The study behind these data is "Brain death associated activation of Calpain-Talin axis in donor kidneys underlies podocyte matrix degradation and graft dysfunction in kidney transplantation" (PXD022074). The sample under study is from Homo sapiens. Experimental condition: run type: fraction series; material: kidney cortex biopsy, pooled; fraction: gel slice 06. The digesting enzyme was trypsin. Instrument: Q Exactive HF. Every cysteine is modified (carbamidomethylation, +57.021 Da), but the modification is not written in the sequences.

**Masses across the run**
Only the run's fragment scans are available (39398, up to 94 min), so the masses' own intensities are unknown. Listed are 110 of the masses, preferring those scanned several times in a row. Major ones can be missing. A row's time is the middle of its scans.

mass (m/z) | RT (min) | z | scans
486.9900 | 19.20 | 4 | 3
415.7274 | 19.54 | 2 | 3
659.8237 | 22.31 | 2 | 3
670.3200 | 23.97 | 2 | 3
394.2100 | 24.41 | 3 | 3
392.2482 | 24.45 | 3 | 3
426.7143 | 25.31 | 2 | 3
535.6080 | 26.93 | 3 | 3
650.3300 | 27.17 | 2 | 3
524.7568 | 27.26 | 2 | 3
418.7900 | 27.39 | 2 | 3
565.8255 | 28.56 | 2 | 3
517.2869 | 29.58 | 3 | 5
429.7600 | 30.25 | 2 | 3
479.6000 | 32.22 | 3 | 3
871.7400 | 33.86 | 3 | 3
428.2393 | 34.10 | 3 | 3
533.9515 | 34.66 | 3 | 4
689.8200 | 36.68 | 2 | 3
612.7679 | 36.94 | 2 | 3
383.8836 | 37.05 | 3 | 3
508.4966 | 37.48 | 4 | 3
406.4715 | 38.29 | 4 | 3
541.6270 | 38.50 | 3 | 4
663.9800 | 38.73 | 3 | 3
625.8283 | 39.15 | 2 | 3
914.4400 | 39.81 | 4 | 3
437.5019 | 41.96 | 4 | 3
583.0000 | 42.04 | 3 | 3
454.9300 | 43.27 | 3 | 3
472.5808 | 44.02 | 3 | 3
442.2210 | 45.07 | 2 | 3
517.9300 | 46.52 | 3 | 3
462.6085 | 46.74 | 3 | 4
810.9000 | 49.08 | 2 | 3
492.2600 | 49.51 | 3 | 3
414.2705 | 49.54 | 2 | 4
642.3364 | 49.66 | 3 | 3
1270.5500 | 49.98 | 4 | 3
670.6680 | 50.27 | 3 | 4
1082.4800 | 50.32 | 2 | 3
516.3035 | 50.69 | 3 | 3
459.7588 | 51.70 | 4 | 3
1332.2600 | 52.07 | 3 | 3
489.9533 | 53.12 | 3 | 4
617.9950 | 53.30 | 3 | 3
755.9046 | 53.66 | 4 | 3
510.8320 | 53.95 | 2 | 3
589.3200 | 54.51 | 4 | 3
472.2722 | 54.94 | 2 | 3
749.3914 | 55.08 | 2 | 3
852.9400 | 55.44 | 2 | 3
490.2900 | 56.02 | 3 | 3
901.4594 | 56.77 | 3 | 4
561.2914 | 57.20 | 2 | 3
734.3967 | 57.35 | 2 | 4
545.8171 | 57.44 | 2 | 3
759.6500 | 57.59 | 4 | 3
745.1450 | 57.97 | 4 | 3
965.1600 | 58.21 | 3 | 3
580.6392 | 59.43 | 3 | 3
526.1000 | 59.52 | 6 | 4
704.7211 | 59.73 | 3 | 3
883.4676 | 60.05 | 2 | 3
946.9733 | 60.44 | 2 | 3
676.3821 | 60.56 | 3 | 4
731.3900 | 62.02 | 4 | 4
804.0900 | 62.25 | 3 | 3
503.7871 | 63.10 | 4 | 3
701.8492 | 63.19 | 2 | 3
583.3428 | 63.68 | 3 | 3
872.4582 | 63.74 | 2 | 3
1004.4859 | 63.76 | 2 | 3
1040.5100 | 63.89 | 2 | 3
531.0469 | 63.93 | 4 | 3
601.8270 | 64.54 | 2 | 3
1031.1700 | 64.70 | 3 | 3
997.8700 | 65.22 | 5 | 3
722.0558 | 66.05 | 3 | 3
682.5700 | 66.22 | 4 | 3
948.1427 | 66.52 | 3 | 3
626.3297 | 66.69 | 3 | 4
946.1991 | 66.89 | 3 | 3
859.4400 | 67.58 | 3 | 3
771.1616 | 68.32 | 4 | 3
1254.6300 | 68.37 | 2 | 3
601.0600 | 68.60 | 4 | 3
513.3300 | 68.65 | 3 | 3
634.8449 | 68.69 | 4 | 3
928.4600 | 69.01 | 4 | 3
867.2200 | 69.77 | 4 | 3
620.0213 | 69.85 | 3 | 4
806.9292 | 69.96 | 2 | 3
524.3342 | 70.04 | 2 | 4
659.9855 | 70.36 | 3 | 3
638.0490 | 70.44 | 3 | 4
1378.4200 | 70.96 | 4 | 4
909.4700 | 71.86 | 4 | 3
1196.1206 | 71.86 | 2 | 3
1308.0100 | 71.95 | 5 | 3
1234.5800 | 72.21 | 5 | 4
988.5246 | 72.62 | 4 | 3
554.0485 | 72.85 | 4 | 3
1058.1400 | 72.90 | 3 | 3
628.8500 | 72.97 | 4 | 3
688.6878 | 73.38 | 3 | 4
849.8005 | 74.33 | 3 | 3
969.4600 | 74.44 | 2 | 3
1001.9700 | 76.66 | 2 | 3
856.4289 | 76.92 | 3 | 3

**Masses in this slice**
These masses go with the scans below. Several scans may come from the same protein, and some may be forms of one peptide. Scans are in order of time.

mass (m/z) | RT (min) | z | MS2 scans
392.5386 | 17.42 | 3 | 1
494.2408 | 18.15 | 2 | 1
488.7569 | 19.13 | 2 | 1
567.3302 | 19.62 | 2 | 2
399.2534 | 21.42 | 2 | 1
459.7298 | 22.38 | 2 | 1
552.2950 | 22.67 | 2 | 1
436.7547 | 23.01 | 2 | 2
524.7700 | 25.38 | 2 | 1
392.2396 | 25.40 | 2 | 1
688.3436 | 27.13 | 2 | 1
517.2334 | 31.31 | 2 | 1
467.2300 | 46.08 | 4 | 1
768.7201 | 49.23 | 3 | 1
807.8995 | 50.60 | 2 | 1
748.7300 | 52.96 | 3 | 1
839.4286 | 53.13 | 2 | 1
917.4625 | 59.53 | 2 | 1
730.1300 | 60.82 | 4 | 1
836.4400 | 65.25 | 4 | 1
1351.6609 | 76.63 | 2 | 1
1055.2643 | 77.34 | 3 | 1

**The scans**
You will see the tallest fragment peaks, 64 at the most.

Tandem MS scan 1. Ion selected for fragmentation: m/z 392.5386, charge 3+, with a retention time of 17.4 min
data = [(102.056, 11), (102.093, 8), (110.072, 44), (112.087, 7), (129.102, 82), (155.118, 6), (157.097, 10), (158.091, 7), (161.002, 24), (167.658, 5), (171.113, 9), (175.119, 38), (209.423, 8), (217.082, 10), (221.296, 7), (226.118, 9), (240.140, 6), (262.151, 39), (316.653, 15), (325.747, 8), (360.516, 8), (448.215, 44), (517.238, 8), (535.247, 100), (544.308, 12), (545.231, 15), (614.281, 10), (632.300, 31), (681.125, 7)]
Peak identities: y1 +R 175.119; y2 +S 262.151; y4 +GE 448.215; y5 +S 535.247; y6 +P 632.300; y6^2+ 316.653; b2^2+ +KK 129.102; b5 +SEA 544.308; y1-17 158.091; y5-18 517.238; SE internal 217.082; Imm-E 102.056; Imm-R-17 112.087
Peptide: KKSEAPSGESR
Match probability: 99%
From: Eukaryotic translation initiation factor 3 subunit C (EIF3C, Q99613) (or a close relative)

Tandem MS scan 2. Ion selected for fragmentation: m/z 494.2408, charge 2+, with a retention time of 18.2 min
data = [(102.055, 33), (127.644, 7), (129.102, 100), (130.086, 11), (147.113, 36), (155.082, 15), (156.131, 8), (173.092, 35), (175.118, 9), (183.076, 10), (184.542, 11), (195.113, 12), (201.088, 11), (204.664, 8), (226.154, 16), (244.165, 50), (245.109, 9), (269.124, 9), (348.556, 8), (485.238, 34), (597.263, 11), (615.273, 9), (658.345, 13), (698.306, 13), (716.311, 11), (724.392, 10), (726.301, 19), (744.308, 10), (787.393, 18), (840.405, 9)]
Peak identities: y1 +K 147.113; y2 +P 244.165; y5 +ERE 658.345; y6 +E 787.393; b2 +EA 201.088; b5 +EER 615.273; b6 +E 744.308; y1-18 129.102; y1-17 130.086; y2-18 226.154; y7-18 840.405; b2-18 183.076; b5-18 597.263; b6-18 726.301; a1 102.055; a2 173.092; p-18^2+ 485.238
Peptide: EAEEREPK
Match probability: 99%
From: Golgi apparatus protein 1 (GLG1, Q92896)

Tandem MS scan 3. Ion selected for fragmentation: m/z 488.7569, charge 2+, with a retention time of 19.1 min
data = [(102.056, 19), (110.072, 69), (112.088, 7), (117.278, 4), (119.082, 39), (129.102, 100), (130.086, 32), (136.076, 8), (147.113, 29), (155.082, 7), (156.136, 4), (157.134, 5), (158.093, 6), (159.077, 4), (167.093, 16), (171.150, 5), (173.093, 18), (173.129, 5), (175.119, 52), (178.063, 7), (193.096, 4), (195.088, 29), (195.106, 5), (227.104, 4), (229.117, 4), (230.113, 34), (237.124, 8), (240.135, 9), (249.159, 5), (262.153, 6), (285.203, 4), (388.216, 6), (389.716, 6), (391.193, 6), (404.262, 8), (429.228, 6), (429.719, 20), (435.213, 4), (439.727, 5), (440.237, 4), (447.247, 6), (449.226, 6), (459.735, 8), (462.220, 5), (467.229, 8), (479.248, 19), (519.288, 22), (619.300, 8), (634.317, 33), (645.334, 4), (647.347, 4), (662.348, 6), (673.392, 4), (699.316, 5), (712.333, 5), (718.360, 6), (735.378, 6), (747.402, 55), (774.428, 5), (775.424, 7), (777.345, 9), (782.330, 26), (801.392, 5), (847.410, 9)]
Peak identities: y1 +K 147.113; y3 +RT 404.262; y4 +D 519.288; y5 +D 634.317; y6 +L 747.402; b2 +TQ 230.113; y1-18 129.102; y1-17 130.086; y7-18^2+ 429.228; y7-17^2+ 429.719; b6-17 712.333; Imm-R-17 112.088
Peptide: TQLDDRTK
Match probability: 99%
From: Cohesin subunit SA-2 (STAG2, Q8N3U4)

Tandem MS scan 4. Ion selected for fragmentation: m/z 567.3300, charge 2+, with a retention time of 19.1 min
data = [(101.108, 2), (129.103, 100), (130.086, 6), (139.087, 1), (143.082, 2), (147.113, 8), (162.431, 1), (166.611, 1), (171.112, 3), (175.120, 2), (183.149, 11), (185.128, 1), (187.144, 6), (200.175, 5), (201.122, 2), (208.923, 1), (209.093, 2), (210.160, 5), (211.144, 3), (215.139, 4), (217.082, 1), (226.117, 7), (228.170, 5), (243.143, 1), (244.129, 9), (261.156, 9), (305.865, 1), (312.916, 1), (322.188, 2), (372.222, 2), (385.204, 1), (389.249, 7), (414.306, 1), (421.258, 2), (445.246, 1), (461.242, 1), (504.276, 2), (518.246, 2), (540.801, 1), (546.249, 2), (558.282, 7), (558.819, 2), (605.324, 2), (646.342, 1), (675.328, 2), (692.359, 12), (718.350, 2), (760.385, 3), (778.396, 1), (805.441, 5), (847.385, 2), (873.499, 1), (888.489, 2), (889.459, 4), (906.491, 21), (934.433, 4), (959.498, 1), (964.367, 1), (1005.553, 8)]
Peak identities: y1 +K 147.113; y2 +N 261.156; y3 +K 389.249; y4 +D 504.276; y5 +T 605.324; y6 +S 692.359; y7 +L 805.441; y8 +T 906.491; y9 +V 1005.553; b2 +KV 228.170; b8 873.499; y1-18 129.103; y1-17 130.086; y2-18 243.143; y2-17 244.129; y3-17 372.222; y6-17 675.328; y8-18 888.489; y8-17 889.459; b2-18 210.160; b2-17 211.144; a1 101.108; a2 200.175; p-17^2+ 558.819
Peptide: KVTLSTDKNK
Match probability: 99%
From: Isoleucine--tRNA ligase, cytoplasmic (IARS1, P41252)

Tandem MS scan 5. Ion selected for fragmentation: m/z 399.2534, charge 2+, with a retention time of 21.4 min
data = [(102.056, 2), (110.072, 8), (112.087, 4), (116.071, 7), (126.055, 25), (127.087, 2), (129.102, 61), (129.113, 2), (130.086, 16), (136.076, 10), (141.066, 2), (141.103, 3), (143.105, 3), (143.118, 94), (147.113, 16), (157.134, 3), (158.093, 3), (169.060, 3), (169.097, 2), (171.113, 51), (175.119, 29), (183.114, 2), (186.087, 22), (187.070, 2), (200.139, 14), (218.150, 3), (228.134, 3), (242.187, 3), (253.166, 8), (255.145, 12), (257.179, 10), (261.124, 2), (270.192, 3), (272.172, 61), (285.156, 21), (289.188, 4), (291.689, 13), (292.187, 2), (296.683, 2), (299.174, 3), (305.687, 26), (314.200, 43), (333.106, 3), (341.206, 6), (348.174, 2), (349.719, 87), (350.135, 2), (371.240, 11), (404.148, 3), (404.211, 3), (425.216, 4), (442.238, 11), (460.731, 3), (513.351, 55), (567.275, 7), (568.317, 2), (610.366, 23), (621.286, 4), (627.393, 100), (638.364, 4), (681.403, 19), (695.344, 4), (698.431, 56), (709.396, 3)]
Peak identities: y1 +R 175.119; y2 +P 272.172; y4 +LK 513.351; y4^2+ 257.179; y5 +N 627.393; y5^2+ 314.200; y6 +A 698.431; y6^2+ 349.719; b2 +VA 171.113; b3 +N 285.156; y1-17 158.093; y2-17 255.145; y5-17 610.366; y5-17^2+ 305.687; y6-17 681.403; y6-17^2+ 341.206; a2 143.118; AN internal 186.087; NL-28 internal 200.139; NL internal 228.134; LK internal 242.187; ANL internal 299.174; Imm-R-17 112.087; Imm-R 129.113
Peptide: VANLKPR
Match probability: 95%
From: Angiotensin-converting enzyme 2 (ACE2, Q9BYF1)

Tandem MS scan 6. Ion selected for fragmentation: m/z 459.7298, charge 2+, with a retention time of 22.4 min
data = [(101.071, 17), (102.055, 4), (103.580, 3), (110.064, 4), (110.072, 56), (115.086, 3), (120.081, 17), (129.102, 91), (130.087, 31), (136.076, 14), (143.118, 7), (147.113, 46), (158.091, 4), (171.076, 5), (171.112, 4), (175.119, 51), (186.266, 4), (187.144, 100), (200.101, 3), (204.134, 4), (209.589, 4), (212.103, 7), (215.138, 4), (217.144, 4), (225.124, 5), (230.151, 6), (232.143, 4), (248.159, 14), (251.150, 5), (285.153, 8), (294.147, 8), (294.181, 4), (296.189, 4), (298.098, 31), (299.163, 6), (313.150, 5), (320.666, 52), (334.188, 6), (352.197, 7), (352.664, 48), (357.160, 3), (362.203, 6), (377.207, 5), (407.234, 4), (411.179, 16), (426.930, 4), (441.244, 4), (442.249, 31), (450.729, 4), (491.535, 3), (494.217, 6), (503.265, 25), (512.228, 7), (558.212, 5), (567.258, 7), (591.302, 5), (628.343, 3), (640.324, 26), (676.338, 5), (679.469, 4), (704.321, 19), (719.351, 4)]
Peak identities: y1 +K 147.113; y2 +M(ox) 294.147; y3 +L 407.234; y4 +C 567.258; y5 +H 704.321; y5^2+ 352.664; b2 +TL 215.138; b3 +H 352.197; b4 +C 512.228; y1-18 129.102; y1-17 130.087; y2-64 230.151; y4-64 503.265; y5-64 640.324; y5-64^2+ 320.666; b3-18 334.188; b4-18 494.217; a2 187.144; p-18^2+ 450.729; LHC internal 411.179; HCLM(ox) internal 558.212; Imm-H 110.072
Peptide: TLHCLM(ox)K
Match probability: 99%
From: Golgi apparatus protein 1 (GLG1, Q92896)

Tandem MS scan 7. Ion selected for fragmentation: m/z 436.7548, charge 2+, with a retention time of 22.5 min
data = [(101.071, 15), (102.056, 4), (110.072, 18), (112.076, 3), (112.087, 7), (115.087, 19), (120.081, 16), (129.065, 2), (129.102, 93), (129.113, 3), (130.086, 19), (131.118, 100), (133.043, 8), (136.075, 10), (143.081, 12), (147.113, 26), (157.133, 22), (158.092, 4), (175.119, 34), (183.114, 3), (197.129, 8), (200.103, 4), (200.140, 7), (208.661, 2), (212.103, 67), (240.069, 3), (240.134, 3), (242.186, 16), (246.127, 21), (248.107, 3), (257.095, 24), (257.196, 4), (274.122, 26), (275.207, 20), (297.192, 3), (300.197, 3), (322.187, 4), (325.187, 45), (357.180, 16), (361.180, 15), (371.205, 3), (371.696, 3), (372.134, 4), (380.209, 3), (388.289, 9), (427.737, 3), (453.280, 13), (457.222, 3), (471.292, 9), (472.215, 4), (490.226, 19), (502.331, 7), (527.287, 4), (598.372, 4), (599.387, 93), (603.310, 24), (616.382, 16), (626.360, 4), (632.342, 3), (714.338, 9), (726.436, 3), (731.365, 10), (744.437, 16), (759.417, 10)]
Peak identities: y1 +K 147.113; y2 +K 275.207; y3 +I 388.289; y4 +N 502.331; y5 +P 599.387; y5^2+ 300.197; y6 +C 759.417; y6^2+ 380.209; b2 +LC 274.122; y1-18 129.102; y1-17 130.086; y2-18 257.196; y6-17^2+ 371.696; a2 246.127; PNI internal 325.187; CPN internal 372.134; PNIK internal 453.280; Imm-C(cam) 133.043
Peptide: LCPNIKK
Match probability: 99%
From: Golgi apparatus protein 1 (GLG1, Q92896)
Probable co-eluting peptide: AAQLEGER [z=2] - b2 143.081; y1 175.119; y3 361.180; y4 490.226; y5 603.310; y6 731.365

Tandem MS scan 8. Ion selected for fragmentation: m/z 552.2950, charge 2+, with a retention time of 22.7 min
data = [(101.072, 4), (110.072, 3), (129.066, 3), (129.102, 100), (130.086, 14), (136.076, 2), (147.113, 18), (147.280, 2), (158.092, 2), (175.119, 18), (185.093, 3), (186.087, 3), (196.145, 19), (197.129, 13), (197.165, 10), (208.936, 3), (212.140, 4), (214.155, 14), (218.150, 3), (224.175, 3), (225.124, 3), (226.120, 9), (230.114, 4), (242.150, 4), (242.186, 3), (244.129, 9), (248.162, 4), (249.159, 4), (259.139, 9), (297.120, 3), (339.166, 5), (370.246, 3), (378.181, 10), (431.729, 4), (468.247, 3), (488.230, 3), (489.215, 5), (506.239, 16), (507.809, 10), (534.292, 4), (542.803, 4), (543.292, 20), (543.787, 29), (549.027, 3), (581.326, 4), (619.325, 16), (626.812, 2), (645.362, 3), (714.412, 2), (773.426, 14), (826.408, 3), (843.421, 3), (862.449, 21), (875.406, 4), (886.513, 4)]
Peak identities: y1 +K 147.113; y2 +A 218.150; y3 +C 378.181; y4 +Q 506.239; y5 +I 619.325; y7 +DK 862.449; y7^2+ 431.729; b2 +QI 242.150; y1-18 129.102; y1-17 130.086; y4-18 488.230; y4-17 489.215; b2-17 225.124; b3-18 339.166; b4-17 468.247; b5-17 581.326; a1 101.072; a2 214.155; p-18^2+ 543.292; p-17^2+ 543.787; KIQ internal 370.246
Peptide: QIDKIQCAK
Match probability: 90%
From: Cohesin subunit SA-2 (STAG2, Q8N3U4) (or a close relative)

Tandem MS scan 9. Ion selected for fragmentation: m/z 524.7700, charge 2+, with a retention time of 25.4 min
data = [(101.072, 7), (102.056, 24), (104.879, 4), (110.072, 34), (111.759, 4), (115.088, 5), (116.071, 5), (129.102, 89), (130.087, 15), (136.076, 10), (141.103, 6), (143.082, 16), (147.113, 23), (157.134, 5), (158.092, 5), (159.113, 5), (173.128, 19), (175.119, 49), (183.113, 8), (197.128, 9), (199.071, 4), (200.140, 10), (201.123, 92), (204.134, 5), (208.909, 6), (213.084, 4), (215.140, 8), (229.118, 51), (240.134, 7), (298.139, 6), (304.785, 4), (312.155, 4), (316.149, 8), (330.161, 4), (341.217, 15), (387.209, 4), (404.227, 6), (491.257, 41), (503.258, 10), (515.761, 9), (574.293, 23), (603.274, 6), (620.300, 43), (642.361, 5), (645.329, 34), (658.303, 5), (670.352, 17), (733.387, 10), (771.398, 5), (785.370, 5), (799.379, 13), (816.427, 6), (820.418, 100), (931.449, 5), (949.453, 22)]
Peak identities: y1 +R 175.119; y3 +QT 404.227; y4 +S 491.257; y5 +E 620.300; y6 +L 733.387; y7 +S 820.418; y8 +E 949.453; b2 +VE 229.118; b3 +S 316.149; y1-17 158.092; y5-17 603.274; y8-18 931.449; b3-18 298.139; a2 201.123; p-18^2+ 515.761; Imm-Q 101.072; Imm-E 102.056
Peptide: VESLESQTR
Match probability: 99%
From: C-Jun-amino-terminal kinase-interacting protein 4 (SPAG9, O60271)

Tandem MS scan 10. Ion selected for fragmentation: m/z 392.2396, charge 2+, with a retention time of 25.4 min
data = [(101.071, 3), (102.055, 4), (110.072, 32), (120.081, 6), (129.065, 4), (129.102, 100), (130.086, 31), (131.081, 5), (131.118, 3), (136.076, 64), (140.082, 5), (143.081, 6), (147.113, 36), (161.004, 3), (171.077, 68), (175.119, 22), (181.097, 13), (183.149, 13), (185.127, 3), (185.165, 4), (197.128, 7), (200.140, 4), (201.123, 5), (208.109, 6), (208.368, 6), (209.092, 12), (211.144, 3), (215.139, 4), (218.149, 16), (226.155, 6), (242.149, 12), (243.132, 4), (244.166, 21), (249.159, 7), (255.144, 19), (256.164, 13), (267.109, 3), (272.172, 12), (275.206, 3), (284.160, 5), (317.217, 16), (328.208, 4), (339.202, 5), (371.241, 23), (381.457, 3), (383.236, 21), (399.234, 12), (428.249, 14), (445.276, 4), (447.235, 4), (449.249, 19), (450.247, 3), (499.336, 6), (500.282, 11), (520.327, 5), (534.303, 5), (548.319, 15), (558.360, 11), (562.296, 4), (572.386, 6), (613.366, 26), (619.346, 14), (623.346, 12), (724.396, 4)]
Peak identities: y1 +K 147.113; y2 +A 218.149; y3 +V 317.217; y4 +Q 445.276; y5 +L 558.360; y6^2+ +P 328.208; b3 +QPL 339.202; y1-18 129.102; y1-17 130.086; y2-18 200.140; y2-17 201.123; y4-17 428.249; b2-18 208.109; b2-17 209.092; b4-18 449.249; b5-18 548.319; a1 101.071; p-18^2+ 383.236
Peptide: QPLQVAK
Match probability: 99%
From: Isoform 2 of Synaptopodin-2 (SYNPO2, Q9UMS6-2) (or a close relative)

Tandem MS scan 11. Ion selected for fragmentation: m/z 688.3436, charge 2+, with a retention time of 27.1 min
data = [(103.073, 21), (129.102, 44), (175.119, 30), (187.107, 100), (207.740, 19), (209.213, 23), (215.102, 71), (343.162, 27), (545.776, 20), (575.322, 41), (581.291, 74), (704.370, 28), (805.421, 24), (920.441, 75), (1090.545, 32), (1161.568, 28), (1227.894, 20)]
Peak identities: y1 +R 175.119; y5 575.322; y6 +E 704.370; y7 +T 805.421; y8 +D 920.441; y10 +GL 1090.545; y10^2+ 545.776; y11 +A 1161.568; y11^2+ 581.291; b2 +DV 215.102; b4 +AG 343.162; a2 187.107
Peptide: DVAGLDTEGSKQR
Match probability: 99%
From: C-Jun-amino-terminal kinase-interacting protein 4 (SPAG9, O60271)

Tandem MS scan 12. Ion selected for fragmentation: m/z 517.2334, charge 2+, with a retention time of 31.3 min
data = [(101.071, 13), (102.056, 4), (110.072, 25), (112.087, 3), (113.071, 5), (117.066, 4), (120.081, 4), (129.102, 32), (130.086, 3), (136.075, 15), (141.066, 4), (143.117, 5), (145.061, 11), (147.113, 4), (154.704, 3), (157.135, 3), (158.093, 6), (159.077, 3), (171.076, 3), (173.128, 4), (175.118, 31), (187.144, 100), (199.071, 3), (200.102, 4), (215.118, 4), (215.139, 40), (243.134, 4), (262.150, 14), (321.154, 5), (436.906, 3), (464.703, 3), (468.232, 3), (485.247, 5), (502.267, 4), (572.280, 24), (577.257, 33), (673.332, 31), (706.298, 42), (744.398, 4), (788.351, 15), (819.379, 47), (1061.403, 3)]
Peak identities: y1 +R 175.118; y3 +FY 485.247; y4 +S 572.280; y5 +T 673.332; y6 +D 788.351; b2 +SG 145.061; y1-17 158.093; y2-17 321.154; y3-17 468.232; y8-18^2+ 464.703; a2 117.066; Imm-R-17 112.087; Imm-F 120.081; Imm-Y 136.075
Peptide: SGTDTSFYR
Match probability: 99%
From: von Willebrand factor A domain-containing protein 8 (VWA8, A3KMH1)

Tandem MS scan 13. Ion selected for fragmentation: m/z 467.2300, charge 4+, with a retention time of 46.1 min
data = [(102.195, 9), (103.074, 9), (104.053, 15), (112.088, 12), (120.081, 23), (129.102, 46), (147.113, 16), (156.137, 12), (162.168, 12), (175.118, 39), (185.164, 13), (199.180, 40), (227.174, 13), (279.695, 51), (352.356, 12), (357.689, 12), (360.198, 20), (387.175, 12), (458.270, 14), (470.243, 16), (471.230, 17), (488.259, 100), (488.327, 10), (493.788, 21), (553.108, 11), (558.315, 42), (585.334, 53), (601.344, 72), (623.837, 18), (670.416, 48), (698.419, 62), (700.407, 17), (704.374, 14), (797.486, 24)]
Peak identities: y1 +R 175.118; y4^2+ +KRV 279.695; y7^2+ +LED 458.270; y8^2+ +A 493.788; y9^2+ +E 558.315; y10^2+ +M 623.837; Imm-M 104.053; Imm-R-17 112.088
Peptide: QMSCLMEALEDKRVR
Match probability: 90%
From: Golgi apparatus protein 1 (GLG1, Q92896)
Probable co-eluting peptide: LRLDSIVIQQGR [z=3] - y3 360.198; y4 488.259; b5 585.334; y5 601.344; b6 698.419; y6 700.407; b7 797.486

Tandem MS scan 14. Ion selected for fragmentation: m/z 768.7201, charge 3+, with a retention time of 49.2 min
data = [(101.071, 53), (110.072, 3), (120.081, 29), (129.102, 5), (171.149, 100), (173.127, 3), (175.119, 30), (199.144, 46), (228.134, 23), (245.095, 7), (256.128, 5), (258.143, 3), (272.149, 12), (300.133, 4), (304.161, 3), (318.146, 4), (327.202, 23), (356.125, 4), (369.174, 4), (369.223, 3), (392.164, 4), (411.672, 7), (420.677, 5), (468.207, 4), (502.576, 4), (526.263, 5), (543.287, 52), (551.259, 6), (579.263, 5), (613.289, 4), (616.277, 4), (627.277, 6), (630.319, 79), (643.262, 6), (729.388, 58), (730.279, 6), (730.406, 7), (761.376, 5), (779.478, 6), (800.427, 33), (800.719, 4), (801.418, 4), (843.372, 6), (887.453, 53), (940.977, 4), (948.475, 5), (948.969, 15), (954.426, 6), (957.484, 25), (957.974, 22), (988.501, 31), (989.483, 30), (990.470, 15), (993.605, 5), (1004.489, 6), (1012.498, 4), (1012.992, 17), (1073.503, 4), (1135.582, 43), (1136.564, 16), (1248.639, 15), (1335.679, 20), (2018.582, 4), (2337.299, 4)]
Peak identities: y1 +R 175.119; y2 +E 304.161; y5 +PAA 543.287; y5^2+ 272.149; y6 +S 630.319; y7 +V 729.388; y8 +A 800.427; y9 +S 887.453; y10 +T 988.501; y11 +F 1135.582; y13 +SI 1335.679; y18^2+ 989.483; b2 +VV 199.144; b3 +Q 327.202; y5-17 526.263; y6-17 613.289; y18-64^2+ 957.484; a2 171.149; VQ internal 228.134; PM(ox) internal 245.095; SPA internal 256.128; SAV internal 258.143; PAAE internal 369.174; PM(ox)F internal 392.164; PM(ox)FNH internal 643.262; Imm-Q 101.071; Imm-H 110.072; Imm-F 120.081
Peptide: VVQPM(ox)FNHSIFTSAVSPAAER
Match probability: 99%
From: Isoform 2 of Electrogenic sodium bicarbonate cotransporter 1 (SLC4A4, Q9Y6R1-2) (or a close relative)

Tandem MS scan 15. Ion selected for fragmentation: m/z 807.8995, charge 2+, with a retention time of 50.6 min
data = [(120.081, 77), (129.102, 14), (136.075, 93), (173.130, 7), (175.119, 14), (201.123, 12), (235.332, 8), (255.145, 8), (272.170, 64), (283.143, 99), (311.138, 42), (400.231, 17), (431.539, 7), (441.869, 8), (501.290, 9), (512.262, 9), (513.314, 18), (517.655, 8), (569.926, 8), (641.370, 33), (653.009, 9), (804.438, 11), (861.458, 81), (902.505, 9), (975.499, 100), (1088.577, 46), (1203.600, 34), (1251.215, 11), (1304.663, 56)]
Peak identities: y1 +R 175.119; y2 +P 272.170; y3 +Q 400.231; y4 +I 513.314; y5 +Q 641.370; y6 +Y 804.438; y7 +G 861.458; y8 +N 975.499; y9 +L 1088.577; y10 +D 1203.600; y11 +T 1304.663; b2 +FY 311.138; y2-17 255.145; a2 283.143; Imm-F 120.081; Imm-Y 136.075
Peptide: FYTDLNGYQIQPR
Match probability: 99%
From: Alpha-mannosidase 2 (MAN2A1, Q16706)

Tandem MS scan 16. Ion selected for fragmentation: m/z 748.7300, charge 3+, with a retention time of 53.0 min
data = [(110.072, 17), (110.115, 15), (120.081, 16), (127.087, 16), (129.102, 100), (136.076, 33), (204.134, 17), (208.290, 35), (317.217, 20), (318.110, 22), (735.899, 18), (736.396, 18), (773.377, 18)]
Peak identities: y2 +GK 204.134; y3 +L 317.217; y13^2+ 735.899; b3 +AMD 318.110; b7 773.377; y1-18 129.102; y13^2+ iso1 736.396
Peptide: AMDVKLDPALQDKCLIDLGK as its M+1 isotope
Match probability: 60%
Other contenders: another sequence or form, 40%
From: Golgi apparatus protein 1 (GLG1, Q92896), if the peptide is right

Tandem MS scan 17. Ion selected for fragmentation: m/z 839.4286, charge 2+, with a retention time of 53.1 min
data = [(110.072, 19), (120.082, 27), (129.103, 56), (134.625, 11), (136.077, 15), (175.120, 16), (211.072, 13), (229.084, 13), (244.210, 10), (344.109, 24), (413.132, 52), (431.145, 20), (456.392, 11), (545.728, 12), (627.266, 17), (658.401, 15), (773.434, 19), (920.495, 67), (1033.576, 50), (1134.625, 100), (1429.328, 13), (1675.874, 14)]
Peak identities: y1 +R 175.120; y5 658.401; y6 +D 773.434; y7 +F 920.495; y8 +L 1033.576; y9 +T 1134.625; b2 +(ac)-DA 229.084; b3 +D 344.109; b4 +S 431.145; b2-18 211.072; b4-18 413.132; b6-18 627.266; Imm-F 120.082
Peptide: (ac)-DADSITLFDVQQKR
Match probability: 85%
Other contenders: another sequence or form, 15%
From: Coatomer subunit alpha (COPA, P53621)

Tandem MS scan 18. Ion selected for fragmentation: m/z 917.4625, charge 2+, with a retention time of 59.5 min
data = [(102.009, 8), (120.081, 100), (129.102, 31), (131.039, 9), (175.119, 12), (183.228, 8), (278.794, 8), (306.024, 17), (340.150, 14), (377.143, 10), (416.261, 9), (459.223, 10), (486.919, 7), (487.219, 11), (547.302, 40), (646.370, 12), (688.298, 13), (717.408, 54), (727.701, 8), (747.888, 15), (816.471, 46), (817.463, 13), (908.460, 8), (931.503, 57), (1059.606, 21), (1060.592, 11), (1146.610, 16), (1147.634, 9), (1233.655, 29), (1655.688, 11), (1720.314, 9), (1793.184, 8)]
Peak identities: y1 +R 175.119; y3 +QL 416.261; y4 +M 547.302; y5 +V 646.370; y6 +A 717.408; y7 +V 816.471; y8 +D 931.503; y9 +K 1059.606; y11 +SS 1233.655; y13^2+ +FN 747.888; b3 +(pyro)-QLD 340.150; b4 +F 487.219; b6 +NS 688.298; a4 459.223; p-18^2+ 908.460; DFN internal 377.143; Imm-F 120.081
Peptide: (pyro)-QLDFNSSKDVAVMQLR
Match probability: 99%
From: Coatomer subunit alpha (COPA, P53621)

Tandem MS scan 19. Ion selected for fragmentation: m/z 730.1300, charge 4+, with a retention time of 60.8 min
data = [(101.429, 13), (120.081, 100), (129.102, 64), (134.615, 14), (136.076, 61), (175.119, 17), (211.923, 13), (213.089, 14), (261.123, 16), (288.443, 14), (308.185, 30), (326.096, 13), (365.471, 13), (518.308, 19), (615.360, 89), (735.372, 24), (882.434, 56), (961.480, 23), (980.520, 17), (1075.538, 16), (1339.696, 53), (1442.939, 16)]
Peak identities: y1 +R 175.119; y4 +PFV 518.308; y5 +P 615.360; y5^2+ 308.185; y8 +YTT 980.520; y11 +PYV 1339.696; y17^2+ 961.480; b7 735.372; b8 +F 882.434; b10-17 1075.538; PD internal 213.089; PY internal 261.123; Imm-F 120.081; Imm-Y 136.076
Peptide: DKSGAYLFLPDGNAKPYVYTTPPFVR as its M+1 isotope
Match probability: 85%
Other contenders: another sequence or form, 15%
From: Alpha-mannosidase 2 (MAN2A1, Q16706)

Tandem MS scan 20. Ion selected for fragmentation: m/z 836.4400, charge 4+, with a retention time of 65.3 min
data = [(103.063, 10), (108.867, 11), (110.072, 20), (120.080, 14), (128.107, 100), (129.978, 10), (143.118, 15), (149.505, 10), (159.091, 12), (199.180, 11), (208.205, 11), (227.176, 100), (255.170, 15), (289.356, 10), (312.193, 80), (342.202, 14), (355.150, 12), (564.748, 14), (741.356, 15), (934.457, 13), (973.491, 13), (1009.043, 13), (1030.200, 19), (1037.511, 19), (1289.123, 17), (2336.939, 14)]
Peak identities: y17^2+ 1009.043; b2 +IL 227.176; b23^2+ 1289.123; a2 199.180; Imm-H 110.072; Imm-F 120.080
Peptide: ILESASSNSHLADYVLYKNKVEDSGIFTIK as its M+1 isotope
Match probability: 55%
Other contenders: another sequence or form, 45%
From: Alpha-mannosidase 2 (MAN2A1, Q16706), if the peptide is right

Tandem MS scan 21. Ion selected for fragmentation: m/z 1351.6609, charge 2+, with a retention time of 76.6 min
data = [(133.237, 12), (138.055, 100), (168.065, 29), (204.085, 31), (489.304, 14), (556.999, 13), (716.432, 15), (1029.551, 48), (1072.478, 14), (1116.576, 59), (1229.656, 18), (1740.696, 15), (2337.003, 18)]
Peak identities: y4 489.304; y6 +VQ 716.432; y9 +PTD 1029.551; y10 +S 1116.576; y11 +L 1229.656
Peptide: TVVDESENFFSAFLSPTDVQTIQK
Match probability: 60%
Other contenders: another sequence or form, 40%
From: TATA element modulatory factor (TMF1, P82094), if the peptide is right

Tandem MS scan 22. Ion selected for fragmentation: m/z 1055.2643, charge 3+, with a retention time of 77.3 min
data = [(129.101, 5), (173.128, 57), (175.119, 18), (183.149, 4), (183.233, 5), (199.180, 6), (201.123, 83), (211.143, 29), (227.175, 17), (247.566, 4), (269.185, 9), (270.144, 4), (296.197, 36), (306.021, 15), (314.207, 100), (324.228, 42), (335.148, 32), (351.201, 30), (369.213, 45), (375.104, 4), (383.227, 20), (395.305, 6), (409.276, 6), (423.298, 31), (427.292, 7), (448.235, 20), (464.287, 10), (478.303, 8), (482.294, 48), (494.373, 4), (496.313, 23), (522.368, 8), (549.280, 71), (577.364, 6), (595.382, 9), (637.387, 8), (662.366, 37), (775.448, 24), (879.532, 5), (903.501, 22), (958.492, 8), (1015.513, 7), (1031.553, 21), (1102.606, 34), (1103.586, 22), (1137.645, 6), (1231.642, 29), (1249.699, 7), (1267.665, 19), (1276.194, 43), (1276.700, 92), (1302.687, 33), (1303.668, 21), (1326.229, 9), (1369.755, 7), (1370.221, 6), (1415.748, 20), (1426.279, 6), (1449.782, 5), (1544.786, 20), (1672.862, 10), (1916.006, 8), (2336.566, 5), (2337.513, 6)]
Peak identities: y1 +R 175.119; y2 +C 335.148; y3 +I 448.235; y4 +T 549.280; y5 +I 662.366; y6 +L 775.448; y7 +Q 903.501; y8 +Q 1031.553; y9 +A 1102.606; y10 +E 1231.642; y11 +A 1302.687; y12 +I 1415.748; y13 +E 1544.786; y14 +Q 1672.862; y17^2+ +DNK 1015.513; y22^2+ 1276.194; b2 +SI 201.123; b3 +L 314.207; b4 +L 427.292; y22-17^2+ 1267.665; b3-18 296.197; b4-18 409.276; b5-18 496.313; b6-18 595.382; a2 173.128; PL-28 internal 183.149; IL-28 internal 199.180; PL internal 211.143; IL internal 227.175; PLL internal 324.228; VPLL internal 423.298; PLLVV internal 522.368; PLLVVD internal 637.387; y22^2+ iso1 1276.700
Peptide: SILLSVPLLVVDNKQEIAEAQQLITICR
Match probability: 99%
From: Coatomer subunit alpha (COPA, P53621)

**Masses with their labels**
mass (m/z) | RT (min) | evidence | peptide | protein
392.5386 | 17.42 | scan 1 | KKSEAPSGESR | EIF3C (or a close relative)
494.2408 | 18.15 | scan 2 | EAEEREPK | GLG1
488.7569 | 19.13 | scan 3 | TQLDDRTK | STAG2
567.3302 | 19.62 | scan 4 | KVTLSTDKNK | IARS1
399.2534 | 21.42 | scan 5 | VANLKPR | ACE2
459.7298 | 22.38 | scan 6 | TLHCLM(ox)K | GLG1
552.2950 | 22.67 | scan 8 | QIDKIQCAK | STAG2 (or a close relative)
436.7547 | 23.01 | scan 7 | LCPNIKK | GLG1
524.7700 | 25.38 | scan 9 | VESLESQTR | SPAG9
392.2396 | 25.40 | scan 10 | QPLQVAK | SYNPO2 (or a close relative)
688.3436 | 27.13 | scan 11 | DVAGLDTEGSKQR | SPAG9
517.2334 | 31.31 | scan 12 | SGTDTSFYR | VWA8
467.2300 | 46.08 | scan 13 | QMSCLMEALEDKRVR | GLG1
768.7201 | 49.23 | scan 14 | VVQPM(ox)FNHSIFTSAVSPAAER | SLC4A4 (or a close relative)
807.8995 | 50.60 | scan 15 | FYTDLNGYQIQPR | MAN2A1
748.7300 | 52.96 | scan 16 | AMDVKLDPALQDKCLIDLGK as its M+1 isotope (uncertain) | GLG1, if the peptide is right
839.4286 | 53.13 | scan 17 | (ac)-DADSITLFDVQQKR | COPA
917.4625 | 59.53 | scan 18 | (pyro)-QLDFNSSKDVAVMQLR | COPA
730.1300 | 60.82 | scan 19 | DKSGAYLFLPDGNAKPYVYTTPPFVR as its M+1 isotope | MAN2A1
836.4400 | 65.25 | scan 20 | ILESASSNSHLADYVLYKNKVEDSGIFTIK as its M+1 isotope (uncertain) | MAN2A1, if the peptide is right
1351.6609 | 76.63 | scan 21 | TVVDESENFFSAFLSPTDVQTIQK (uncertain) | TMF1, if the peptide is right
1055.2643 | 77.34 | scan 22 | SILLSVPLLVVDNKQEIAEAQQLITICR | COPA

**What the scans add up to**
- Scans 2, 6, 7 and 13: 4 peptides of Golgi apparatus protein 1 (GLG1, Q92896). These scans cover residues 277-284, 461-467, 766-772 and 1089-1103 of its 1179 residues. Scan 16 may belong here too.
- Scans 3 and 8: 2 peptides of Cohesin subunit SA-2 (STAG2, Q8N3U4). These scans cover residues 555-562 and 909-917 of its 1231 residues. 1 of the peptides could also come from a close relative.
- Scans 9 and 11: 2 peptides of C-Jun-amino-terminal kinase-interacting protein 4 (SPAG9, O60271). These scans cover residues 121-129 and 715-727 of its 1321 residues.
- Scans 15 and 19: 2 peptides of Alpha-mannosidase 2 (MAN2A1, Q16706). These scans cover residues 803-828 and 892-904 of its 1144 residues. Scan 20 may belong here too.
- Scans 17, 18 and 22: 3 peptides of Coatomer subunit alpha (COPA, P53621). These scans cover residues 343-358, 468-481 and 1031-1058 of its 1224 residues.